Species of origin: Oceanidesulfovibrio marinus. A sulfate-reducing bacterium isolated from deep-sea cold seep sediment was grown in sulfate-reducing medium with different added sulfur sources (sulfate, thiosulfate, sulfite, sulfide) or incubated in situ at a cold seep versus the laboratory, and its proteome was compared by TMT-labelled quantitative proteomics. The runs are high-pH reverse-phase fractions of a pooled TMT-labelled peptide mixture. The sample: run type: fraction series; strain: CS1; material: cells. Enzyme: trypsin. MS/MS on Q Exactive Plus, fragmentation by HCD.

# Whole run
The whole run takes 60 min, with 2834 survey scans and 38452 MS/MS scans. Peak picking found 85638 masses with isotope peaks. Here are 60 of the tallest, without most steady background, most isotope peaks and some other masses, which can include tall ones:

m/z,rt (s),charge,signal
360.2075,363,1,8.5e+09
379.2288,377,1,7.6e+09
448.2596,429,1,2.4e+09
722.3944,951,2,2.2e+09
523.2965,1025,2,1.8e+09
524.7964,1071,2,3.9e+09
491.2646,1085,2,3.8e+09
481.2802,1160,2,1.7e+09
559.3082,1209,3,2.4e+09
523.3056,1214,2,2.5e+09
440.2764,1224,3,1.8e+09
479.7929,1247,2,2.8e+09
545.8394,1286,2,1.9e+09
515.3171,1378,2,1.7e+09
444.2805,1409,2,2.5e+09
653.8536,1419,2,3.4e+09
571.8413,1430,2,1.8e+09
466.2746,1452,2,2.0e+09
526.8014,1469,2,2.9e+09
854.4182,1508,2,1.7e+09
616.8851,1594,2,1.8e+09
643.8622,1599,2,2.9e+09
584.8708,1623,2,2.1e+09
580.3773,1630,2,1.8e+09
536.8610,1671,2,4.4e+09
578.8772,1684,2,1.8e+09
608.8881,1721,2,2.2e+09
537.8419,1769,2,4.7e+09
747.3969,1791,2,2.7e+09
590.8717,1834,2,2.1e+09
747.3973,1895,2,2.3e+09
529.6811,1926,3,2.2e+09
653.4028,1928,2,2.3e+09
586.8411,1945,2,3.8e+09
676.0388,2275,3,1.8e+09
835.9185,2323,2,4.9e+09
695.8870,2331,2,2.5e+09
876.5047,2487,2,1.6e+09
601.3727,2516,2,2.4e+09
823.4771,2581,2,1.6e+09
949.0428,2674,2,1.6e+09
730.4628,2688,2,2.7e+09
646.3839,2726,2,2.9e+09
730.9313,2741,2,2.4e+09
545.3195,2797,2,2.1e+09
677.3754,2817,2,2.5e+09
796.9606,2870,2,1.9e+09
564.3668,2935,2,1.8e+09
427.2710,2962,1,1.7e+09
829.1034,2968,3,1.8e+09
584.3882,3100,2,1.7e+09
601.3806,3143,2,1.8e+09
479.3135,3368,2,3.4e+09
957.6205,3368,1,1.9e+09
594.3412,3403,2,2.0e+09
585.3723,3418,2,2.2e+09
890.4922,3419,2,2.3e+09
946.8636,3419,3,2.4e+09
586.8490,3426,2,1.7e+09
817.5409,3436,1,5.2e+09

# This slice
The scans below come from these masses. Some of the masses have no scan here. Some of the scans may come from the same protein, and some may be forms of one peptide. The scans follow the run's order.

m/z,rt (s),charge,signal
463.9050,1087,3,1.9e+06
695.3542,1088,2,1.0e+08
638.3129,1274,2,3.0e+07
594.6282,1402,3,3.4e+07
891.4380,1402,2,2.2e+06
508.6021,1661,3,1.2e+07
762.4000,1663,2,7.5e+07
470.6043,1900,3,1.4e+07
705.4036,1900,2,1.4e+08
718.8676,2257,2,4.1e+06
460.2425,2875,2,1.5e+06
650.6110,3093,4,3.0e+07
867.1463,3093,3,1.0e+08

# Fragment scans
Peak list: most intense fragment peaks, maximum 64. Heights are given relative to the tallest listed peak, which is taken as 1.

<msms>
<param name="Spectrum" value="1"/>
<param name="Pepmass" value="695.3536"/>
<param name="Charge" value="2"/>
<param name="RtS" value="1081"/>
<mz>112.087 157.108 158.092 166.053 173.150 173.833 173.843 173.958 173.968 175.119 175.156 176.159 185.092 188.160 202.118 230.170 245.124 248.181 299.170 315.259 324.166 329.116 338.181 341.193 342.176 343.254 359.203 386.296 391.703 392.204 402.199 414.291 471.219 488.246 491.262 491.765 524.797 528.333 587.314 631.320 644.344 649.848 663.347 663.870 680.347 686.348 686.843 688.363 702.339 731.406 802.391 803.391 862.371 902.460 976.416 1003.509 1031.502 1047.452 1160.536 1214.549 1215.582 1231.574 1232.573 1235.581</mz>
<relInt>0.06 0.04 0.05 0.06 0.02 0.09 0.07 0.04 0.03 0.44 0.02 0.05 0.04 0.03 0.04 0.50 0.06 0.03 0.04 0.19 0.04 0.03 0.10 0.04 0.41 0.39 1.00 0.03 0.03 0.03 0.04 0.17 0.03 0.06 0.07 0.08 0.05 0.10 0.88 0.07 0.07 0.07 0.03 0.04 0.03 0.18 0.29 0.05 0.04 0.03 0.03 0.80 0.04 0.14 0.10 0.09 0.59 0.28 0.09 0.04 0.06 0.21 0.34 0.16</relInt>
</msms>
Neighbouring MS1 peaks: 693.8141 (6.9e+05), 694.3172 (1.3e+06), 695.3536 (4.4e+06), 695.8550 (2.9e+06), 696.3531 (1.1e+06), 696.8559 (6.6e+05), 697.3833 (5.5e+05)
Best hit: (+229.16)-LANC(+57.02)DVEPSR
Confidence in the match: confident
Explained peaks: 112.087 R-NH3 immonium, 157.108 y1-H2O, 158.092 y1-NH3, 175.119 y1, 185.092 internal PS, 230.170 cleaved tag, 245.124 y2-NH3, 315.259 a1, 341.193 y3-H2O, 342.176 y3-NH3, 343.254 b1, 359.203 y3, 386.296 a2, 414.291 b2, 471.219 y4-NH3, 488.246 y4, 528.333 b3, 587.314 y5, 686.348 p-H2O^2, 686.843 p-NH3^2, 688.363 b4, 702.339 y6, 803.391 b5, 862.371 y7, 902.460 b6, 976.416 y8, 1003.509 a7, 1031.502 b7, 1047.452 y9, 1215.582 b9

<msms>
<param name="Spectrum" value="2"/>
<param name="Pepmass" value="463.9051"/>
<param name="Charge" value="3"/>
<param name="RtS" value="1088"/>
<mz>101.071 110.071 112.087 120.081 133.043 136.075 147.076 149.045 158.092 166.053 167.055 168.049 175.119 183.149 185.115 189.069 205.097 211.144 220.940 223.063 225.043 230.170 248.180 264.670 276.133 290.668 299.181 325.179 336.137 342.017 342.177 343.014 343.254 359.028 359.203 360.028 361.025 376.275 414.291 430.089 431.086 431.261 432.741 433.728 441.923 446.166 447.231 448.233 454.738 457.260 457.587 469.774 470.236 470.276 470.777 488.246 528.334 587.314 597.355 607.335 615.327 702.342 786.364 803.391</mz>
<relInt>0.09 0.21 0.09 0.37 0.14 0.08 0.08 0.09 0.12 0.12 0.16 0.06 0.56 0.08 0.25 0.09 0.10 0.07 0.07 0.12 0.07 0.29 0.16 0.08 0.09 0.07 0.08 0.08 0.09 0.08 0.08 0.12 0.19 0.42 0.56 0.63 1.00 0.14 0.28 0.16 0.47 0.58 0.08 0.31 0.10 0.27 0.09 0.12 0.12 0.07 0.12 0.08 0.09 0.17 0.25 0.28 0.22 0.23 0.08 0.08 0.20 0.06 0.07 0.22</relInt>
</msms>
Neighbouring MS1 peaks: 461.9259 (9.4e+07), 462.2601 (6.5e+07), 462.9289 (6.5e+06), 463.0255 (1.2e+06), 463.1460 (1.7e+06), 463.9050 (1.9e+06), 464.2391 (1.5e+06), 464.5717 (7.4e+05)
The same neutral mass as scan 1, at another charge and at about the same time. Shared peaks include scan 1's b2, b3, b5, y1, y3, y4, y5 and y6.
Best hit: (+229.16)-LANC(+57.02)DVEPSR
Confidence in the match: confident
Explained peaks: 112.087 R-NH3 immonium, 133.043 C(cam) immonium, 158.092 y1-NH3, 175.119 y1, 230.170 cleaved tag, 342.177 y3-NH3, 343.254 b1, 359.203 y3, 414.291 b2, 470.236 y4-H2O, 488.246 y4, 528.334 b3, 587.314 y5, 702.342 y6, 786.364 b5-NH3, 803.391 b5

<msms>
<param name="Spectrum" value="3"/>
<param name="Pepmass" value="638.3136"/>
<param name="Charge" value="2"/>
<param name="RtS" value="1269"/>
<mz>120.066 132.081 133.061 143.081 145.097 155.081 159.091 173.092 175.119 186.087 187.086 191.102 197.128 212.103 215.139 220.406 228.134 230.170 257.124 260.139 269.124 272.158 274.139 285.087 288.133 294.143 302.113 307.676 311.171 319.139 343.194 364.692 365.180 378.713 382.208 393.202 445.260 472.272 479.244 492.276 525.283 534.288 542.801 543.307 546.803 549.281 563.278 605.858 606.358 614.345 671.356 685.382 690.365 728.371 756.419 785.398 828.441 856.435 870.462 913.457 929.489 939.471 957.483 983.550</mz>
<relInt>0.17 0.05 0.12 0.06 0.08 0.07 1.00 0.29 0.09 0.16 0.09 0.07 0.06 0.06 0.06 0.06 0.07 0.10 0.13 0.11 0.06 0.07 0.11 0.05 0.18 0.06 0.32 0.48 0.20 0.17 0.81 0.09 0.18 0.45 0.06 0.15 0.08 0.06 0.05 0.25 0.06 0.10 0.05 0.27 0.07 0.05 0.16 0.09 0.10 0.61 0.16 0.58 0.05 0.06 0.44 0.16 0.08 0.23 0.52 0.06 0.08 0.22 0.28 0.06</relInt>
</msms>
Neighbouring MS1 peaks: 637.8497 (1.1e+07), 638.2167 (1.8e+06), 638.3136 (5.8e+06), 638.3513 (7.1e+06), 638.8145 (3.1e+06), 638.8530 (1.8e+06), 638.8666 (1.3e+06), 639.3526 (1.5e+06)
Best hit: (+229.16)-GTGPEGGATWN
Confidence in the match: confident
Explained peaks: 133.061 y1, 159.091 W immonium, 186.087 internal GGA, 230.170 cleaved tag, 302.113 y2-NH3, 319.139 y2, 445.260 b3, 671.356 b5, 728.371 b6, 785.398 b7, 828.441 a8, 856.435 b8, 929.489 a9, 939.471 b9-H2O, 957.483 b9

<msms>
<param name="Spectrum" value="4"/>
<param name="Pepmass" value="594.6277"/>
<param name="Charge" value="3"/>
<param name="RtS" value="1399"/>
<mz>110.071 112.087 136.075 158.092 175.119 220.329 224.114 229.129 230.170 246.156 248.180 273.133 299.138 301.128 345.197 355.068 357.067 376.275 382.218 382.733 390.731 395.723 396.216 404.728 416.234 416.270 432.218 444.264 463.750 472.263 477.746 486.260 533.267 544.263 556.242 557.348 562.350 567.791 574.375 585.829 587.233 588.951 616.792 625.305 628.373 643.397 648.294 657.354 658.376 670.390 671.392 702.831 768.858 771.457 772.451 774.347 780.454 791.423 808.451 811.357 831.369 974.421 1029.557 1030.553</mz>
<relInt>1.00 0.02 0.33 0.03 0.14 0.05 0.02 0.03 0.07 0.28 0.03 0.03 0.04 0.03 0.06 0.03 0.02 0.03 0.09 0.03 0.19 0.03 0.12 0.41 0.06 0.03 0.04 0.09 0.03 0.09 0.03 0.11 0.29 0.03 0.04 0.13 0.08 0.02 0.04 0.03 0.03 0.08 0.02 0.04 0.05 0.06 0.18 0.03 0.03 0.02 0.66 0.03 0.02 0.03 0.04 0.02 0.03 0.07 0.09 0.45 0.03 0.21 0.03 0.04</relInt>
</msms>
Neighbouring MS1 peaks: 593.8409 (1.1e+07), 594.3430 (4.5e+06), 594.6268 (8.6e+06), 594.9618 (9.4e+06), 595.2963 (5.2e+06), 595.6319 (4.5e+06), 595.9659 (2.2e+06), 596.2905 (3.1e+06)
Best hit: (+229.16)-DVLNHYYDTGEAR
Confidence in the match: confident
Explained peaks: 110.071 H immonium, 112.087 R-NH3 immonium, 136.075 Y immonium, 158.092 y1-NH3, 175.119 y1, 229.129 y2-NH3, 230.170 cleaved tag, 246.156 y2, 273.133 internal HY-CO, 301.128 internal HY, 345.197 b1, 395.723 b5-H2O^2, 396.216 b5-NH3^2, 404.728 b5^2, 416.270 a2, 432.218 y4, 444.264 b2, 477.746 b6-NH3^2, 486.260 b6^2, 533.267 y5, 556.242 y9^2, 557.348 b3, 567.791 b7^2, 588.951 p-NH3^3, 616.792 b8-NH3^2, 625.305 b8^2, 643.397 a4, 648.294 y6, 671.392 b4, 768.858 b11^2, 780.454 a5, 791.423 b5-NH3, 808.451 b5, 811.357 y7, 974.421 y8

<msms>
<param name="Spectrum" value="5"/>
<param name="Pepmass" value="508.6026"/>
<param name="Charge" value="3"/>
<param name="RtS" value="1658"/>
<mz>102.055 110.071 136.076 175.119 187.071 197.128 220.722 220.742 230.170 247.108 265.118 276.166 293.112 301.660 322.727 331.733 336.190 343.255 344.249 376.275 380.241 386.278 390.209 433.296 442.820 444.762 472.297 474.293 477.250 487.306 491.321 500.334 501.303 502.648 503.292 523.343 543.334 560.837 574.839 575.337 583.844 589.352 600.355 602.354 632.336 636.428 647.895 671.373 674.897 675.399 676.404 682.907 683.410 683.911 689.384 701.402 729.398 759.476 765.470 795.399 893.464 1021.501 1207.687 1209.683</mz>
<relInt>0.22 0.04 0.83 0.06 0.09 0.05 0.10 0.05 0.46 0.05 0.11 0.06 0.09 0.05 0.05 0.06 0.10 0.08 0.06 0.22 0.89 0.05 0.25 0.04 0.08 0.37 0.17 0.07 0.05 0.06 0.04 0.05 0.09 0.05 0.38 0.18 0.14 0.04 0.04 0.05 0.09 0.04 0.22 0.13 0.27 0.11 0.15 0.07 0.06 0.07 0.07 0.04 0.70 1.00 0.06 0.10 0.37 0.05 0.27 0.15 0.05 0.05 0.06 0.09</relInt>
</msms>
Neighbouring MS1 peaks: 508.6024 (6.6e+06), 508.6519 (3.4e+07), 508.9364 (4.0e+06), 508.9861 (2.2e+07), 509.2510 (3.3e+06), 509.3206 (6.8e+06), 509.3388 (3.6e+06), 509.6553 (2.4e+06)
Best hit: (+229.16)-IEAGEYEINTR
Confidence in the match: confident
Explained peaks: 102.055 E immonium, 136.076 Y immonium, 175.119 y1, 230.170 cleaved tag, 276.166 y2, 343.255 b1, 390.209 y3, 472.297 b2, 503.292 y4, 543.334 b3, 600.355 b4, 632.336 y5, 701.402 a5, 729.398 b5, 795.399 y6, 1021.501 b7

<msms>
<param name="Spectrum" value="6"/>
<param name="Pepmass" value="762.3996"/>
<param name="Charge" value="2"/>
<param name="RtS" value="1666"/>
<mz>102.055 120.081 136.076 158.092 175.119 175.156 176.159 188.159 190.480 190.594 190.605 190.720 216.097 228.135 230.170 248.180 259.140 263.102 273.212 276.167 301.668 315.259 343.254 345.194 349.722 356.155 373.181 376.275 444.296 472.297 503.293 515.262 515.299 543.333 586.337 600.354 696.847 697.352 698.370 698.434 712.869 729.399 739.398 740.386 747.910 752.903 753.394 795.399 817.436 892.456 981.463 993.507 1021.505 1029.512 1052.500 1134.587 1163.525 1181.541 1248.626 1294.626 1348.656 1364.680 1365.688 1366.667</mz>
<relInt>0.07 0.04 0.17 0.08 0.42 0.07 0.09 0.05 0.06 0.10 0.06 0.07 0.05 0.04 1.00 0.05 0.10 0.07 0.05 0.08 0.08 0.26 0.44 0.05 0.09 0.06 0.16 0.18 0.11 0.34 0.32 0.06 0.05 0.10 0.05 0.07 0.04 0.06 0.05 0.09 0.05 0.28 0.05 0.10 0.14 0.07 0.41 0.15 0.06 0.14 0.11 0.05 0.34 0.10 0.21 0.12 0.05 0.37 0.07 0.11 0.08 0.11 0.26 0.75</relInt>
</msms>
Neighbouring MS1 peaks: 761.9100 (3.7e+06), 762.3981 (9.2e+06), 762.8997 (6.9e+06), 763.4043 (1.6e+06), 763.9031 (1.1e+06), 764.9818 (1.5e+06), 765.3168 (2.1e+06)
Same neutral mass as scan 5, in a different charge state and at about the same time. Recurring here: that scan's b3, b4, b5, b7, y1, y2, y4 and y6.
Best hit: (+229.16)-IEAGEYEINTR
Confidence in the match: confident
Explained peaks: 102.055 E immonium, 136.076 Y immonium, 158.092 y1-NH3, 175.119 y1, 216.097 internal NT, 228.135 internal IN, 230.170 cleaved tag, 259.140 y2-NH3, 276.167 y2, 315.259 a1, 343.254 b1, 373.181 y3-NH3, 472.297 b2, 503.293 y4, 543.333 b3, 600.354 b4, 729.399 b5, 753.394 p-H2O^2, 795.399 y6, 892.456 b6, 981.463 y8, 993.507 a7, 1021.505 b7, 1052.500 y9, 1134.587 b8, 1163.525 y10-H2O, 1181.541 y10, 1248.626 b9

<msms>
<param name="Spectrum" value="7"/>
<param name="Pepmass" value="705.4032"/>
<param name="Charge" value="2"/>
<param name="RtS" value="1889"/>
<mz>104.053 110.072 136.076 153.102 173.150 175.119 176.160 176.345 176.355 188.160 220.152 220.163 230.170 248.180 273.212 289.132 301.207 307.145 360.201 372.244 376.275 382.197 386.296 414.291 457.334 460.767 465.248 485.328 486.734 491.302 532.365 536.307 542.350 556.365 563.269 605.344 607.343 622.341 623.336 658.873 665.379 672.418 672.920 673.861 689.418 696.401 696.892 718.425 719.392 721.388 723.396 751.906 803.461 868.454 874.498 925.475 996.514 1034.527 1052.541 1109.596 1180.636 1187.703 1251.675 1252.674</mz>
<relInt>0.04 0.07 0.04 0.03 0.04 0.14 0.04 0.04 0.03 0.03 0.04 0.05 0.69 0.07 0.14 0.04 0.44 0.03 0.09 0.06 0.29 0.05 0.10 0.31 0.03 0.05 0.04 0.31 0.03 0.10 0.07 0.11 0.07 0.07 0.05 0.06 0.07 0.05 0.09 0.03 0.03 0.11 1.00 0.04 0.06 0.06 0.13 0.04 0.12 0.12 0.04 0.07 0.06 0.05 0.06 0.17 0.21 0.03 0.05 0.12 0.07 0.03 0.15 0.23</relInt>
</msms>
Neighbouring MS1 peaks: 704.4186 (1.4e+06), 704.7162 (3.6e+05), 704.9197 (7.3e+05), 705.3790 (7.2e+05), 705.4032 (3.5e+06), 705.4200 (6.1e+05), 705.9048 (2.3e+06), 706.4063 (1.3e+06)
Best hit: (+229.16)-AIAGFNAC(+57.02)K(+229.16)
Confidence in the match: confident
Explained peaks: 230.170 cleaved tag, 273.212 a1, 301.207 b1, 376.275 y1, 386.296 a2, 414.291 b2, 457.334 a3, 485.328 b3, 536.307 y2, 542.350 b4, 607.343 y3, 689.418 b5, 696.401 p-H2O^2, 696.892 p-NH3^2, 721.388 y4, 803.461 b6, 868.454 y5, 874.498 b7, 925.475 y6, 996.514 y7, 1034.527 b8, 1109.596 y8

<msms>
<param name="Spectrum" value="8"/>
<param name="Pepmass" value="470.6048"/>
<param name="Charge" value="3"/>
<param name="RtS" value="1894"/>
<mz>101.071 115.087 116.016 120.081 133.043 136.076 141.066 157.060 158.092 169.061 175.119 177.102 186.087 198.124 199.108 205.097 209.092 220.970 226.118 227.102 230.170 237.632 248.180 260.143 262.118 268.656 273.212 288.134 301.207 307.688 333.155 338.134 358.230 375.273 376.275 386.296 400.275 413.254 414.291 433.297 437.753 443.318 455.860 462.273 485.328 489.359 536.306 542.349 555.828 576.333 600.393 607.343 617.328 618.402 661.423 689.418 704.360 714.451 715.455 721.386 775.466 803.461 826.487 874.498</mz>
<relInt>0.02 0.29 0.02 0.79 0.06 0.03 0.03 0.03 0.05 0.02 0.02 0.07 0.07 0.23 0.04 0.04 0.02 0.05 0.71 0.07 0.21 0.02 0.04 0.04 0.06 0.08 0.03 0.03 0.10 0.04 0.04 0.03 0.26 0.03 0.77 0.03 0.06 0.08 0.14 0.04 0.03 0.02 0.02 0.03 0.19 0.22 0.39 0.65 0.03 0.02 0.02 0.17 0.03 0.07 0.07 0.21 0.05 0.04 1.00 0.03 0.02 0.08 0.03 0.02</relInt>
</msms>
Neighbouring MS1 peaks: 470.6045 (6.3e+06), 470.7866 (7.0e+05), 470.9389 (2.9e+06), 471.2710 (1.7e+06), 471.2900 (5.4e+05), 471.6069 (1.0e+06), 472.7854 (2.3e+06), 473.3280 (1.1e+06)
Same neutral mass as scan 7, in a different charge state and at about the same time. Recurring here: that scan's b4, b5, b6, b7, y1, y2, y3 and y4.
Best hit: (+229.16)-AIAGFNAC(+57.02)K(+229.16)
Confidence in the match: confident
Explained peaks: 120.081 F immonium, 133.043 C(cam) immonium, 158.092 internal NA-CO, 177.102 internal GF-CO, 186.087 internal NA, 205.097 internal GF, 230.170 cleaved tag, 260.143 y2-NH3^2, 262.118 internal FN, 268.656 y2^2, 273.212 a1, 301.207 b1, 333.155 internal FNA, 376.275 y1, 386.296 a2, 414.291 b2, 485.328 b3, 536.306 y2, 542.349 b4, 607.343 y3, 661.423 a5, 689.418 b5, 704.360 y4-NH3, 721.386 y4, 775.466 a6, 803.461 b6, 874.498 b7

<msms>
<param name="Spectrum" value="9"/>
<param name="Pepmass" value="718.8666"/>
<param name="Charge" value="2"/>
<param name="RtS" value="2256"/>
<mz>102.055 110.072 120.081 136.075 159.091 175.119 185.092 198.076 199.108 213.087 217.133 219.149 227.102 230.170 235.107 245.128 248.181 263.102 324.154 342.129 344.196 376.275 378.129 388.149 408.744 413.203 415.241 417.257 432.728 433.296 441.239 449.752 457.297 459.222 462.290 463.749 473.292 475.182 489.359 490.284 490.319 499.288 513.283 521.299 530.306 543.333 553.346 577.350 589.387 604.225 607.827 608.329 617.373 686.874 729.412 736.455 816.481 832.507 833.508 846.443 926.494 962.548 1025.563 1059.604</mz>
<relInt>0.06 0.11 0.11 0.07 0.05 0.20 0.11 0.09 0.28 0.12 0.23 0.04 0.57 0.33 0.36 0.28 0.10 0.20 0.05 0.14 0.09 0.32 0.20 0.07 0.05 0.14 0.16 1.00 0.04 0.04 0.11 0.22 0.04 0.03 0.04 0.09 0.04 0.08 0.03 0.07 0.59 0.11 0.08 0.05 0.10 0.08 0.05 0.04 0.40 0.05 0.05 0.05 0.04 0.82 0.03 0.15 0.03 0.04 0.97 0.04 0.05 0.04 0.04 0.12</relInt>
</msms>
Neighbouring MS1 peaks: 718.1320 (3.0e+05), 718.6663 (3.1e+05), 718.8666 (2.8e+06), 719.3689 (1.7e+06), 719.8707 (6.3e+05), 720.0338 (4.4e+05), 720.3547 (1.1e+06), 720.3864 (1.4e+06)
Best hit: DFDPEPFVNK(+229.16)
Confidence in the match: confident
Explained peaks: 102.055 E immonium, 120.081 F immonium, 185.092 internal DP-CO, 199.108 internal PE-CO, 213.087 internal DP, 217.133 internal PF-CO, 227.102 internal PE, 230.170 cleaved tag, 235.107 a2, 245.128 internal PF, 263.102 b2, 324.154 internal PEP, 342.129 internal DPE, 344.196 internal PFV, 376.275 y1, 378.129 b3, 408.744 y5-NH3^2, 417.257 y5^2, 473.292 y2-NH3, 475.182 b4, 490.319 y2, 521.299 y7-H2O^2, 530.306 y7^2, 589.387 y3, 604.225 b5, 736.455 y4, 816.481 y5-NH3, 833.508 y5, 962.548 y6, 1059.604 y7

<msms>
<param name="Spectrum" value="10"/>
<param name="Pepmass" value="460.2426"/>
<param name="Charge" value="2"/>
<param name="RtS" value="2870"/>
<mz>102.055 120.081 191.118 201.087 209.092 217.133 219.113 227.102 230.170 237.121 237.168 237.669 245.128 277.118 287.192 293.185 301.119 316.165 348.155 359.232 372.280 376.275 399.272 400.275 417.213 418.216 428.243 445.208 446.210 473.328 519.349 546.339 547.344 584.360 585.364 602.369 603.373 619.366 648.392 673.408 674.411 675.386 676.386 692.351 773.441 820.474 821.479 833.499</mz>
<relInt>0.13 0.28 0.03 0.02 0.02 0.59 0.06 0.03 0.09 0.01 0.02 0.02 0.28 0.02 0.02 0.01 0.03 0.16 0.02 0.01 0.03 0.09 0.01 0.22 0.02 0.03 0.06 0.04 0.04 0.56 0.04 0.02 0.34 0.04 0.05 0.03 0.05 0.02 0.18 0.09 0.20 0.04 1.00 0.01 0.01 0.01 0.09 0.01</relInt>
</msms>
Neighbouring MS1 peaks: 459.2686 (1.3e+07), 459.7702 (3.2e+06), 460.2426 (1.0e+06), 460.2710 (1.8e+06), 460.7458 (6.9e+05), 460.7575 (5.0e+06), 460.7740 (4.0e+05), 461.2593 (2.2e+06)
Best hit: none found

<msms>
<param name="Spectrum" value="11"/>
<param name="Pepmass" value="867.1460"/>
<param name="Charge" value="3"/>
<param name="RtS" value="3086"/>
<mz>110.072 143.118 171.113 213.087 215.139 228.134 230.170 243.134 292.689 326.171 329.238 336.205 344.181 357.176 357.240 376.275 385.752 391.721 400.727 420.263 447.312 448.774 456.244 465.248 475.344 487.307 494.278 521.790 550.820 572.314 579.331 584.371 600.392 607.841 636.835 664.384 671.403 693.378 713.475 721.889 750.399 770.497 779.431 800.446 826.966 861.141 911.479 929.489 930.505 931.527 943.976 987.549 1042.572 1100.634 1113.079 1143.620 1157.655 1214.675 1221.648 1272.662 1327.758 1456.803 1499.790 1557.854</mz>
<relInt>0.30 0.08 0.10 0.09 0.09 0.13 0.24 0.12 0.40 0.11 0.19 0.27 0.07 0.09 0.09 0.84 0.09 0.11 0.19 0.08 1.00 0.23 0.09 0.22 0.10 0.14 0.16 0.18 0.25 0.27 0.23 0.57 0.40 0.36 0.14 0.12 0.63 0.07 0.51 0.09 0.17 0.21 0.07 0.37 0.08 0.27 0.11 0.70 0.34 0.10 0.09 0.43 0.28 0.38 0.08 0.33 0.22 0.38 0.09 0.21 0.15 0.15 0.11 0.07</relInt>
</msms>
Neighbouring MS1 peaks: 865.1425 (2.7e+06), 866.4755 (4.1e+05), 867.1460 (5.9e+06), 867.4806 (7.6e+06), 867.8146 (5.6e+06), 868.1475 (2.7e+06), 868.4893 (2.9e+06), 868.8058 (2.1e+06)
Best hit: (+229.16)-VGTLLGC(+57.02)GLGGLETIEESHAK(+229.16)
Confidence in the match: confident
Explained peaks: 110.072 H immonium, 143.118 internal LG-CO, 171.113 internal LG, 215.139 internal TL, 228.134 internal GLG, 230.170 cleaved tag, 243.134 internal LE, 292.689 y3^2, 326.171 internal LET-H2O, 329.238 b1, 336.205 y4^2, 344.181 internal LET, 357.176 internal GGLE, 376.275 y1, 391.721 y5-H2O^2, 400.727 y5^2, 447.312 y2, 456.244 y6-H2O^2, 465.248 y6^2, 487.307 b3, 521.790 y7^2, 572.314 y8^2, 584.371 y3, 600.392 b4, 636.835 y9^2, 671.403 y4, 693.378 y10^2, 713.475 b5, 721.889 y11^2, 750.399 y12^2, 770.497 b6, 800.446 y5, 861.141 p-H2O^3, 911.479 y6-H2O, 929.489 y6, 943.976 y16^2, 987.549 b8, 1042.572 y7, 1100.634 b9, 1143.620 y8, 1157.655 b10, 1214.675 b11, 1272.662 y9, 1327.758 b12, 1456.803 b13, 1499.790 y12, 1557.854 b14

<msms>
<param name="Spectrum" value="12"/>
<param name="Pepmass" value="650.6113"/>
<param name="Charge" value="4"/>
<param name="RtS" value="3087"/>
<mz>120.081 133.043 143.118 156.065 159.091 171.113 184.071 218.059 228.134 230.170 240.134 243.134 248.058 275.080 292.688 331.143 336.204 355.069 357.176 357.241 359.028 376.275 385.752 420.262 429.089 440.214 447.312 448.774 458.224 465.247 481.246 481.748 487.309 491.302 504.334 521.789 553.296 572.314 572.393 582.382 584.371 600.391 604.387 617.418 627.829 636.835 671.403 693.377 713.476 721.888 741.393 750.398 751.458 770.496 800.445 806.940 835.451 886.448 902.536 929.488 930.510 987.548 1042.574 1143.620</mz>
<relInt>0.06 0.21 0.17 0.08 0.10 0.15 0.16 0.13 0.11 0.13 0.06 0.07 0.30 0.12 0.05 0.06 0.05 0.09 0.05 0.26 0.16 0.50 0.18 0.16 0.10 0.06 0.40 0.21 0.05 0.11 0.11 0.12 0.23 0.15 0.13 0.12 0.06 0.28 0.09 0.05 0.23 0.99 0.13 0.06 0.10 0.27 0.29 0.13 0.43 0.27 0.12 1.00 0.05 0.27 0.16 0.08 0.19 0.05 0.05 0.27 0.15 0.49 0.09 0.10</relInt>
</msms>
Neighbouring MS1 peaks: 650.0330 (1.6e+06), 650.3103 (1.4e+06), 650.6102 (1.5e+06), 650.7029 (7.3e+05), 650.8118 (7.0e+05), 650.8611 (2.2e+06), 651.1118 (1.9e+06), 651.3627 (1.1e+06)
The same neutral mass as scan 11, in a different charge state and at about the same time. The peaks in common include that scan's y7, y7^2, y8, y8^2, y9^2, y10^2, y11^2 and y12^2.
Best hit: (+229.16)-VGTLLGC(+57.02)GLGGLETIEESHAK(+229.16)
Confidence in the match: confident
Explained peaks: 133.043 C(cam) immonium, 143.118 internal LG-CO, 171.113 internal LG, 218.059 internal GC(+57.02), 228.134 internal GLG, 230.170 cleaved tag, 243.134 internal LE, 275.080 internal GC(+57.02)G, 292.688 y3^2, 331.143 internal LGC(+57.02), 336.204 y4^2, 357.176 internal GGLE, 376.275 y1, 447.312 y2, 465.247 y6^2, 487.309 b3, 521.789 y7^2, 572.314 y8^2, 572.393 a4, 582.382 b4-H2O, 584.371 y3, 600.391 b4, 627.829 y9-H2O^2, 636.835 y9^2, 671.403 y4, 693.377 y10^2, 713.476 b5, 721.888 y11^2, 741.393 y12-H2O^2, 750.398 y12^2, 770.496 b6, 800.445 y5, 806.940 y13^2, 835.451 y14^2, 929.488 y6, 987.548 b8, 1042.574 y7, 1143.620 y8

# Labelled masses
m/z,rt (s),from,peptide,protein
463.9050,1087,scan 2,(+229.16)-LANC(+57.02)DVEPSR,Dienelactone hydrolase domain-containing protein (A0ABX6NKX3)
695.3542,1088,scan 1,(+229.16)-LANC(+57.02)DVEPSR,Dienelactone hydrolase domain-containing protein (A0ABX6NKX3)
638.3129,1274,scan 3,(+229.16)-GTGPEGGATWN,Dienelactone hydrolase domain-containing protein (A0ABX6NKX3)
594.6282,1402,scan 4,(+229.16)-DVLNHYYDTGEAR,Dienelactone hydrolase domain-containing protein (A0ABX6NKX3)
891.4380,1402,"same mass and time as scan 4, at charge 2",(+229.16)-DVLNHYYDTGEAR,Dienelactone hydrolase domain-containing protein (A0ABX6NKX3)
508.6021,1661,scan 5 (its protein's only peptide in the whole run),(+229.16)-IEAGEYEINTR,flgM (rests on one peptide)
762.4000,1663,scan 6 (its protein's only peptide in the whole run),(+229.16)-IEAGEYEINTR,flgM (rests on one peptide)
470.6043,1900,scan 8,(+229.16)-AIAGFNAC(+57.02)K(+229.16),fabF
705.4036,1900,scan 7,(+229.16)-AIAGFNAC(+57.02)K(+229.16),fabF
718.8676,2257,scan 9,DFDPEPFVNK(+229.16),fabF
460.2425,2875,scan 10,unknown,-
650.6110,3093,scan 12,(+229.16)-VGTLLGC(+57.02)GLGGLETIEESHAK(+229.16),fabF
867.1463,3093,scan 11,(+229.16)-VGTLLGC(+57.02)GLGGLETIEESHAK(+229.16),fabF

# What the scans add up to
- Scans 1, 2, 3 and 4: 3 peptides of Dienelactone hydrolase domain-containing protein (E8L03_17895, A0ABX6NKX3). These scans cover residues 199-209, 230-242 and 334-343 of its 406 residues.
- Scans 7, 8, 9, 11 and 12: 3 peptides of 3-oxoacyl-[acyl-carrier-protein] synthase 2 (fabF, A0ABX6NFX6). These scans cover residues 55-64, 100-120 and 198-206 of its 413 residues.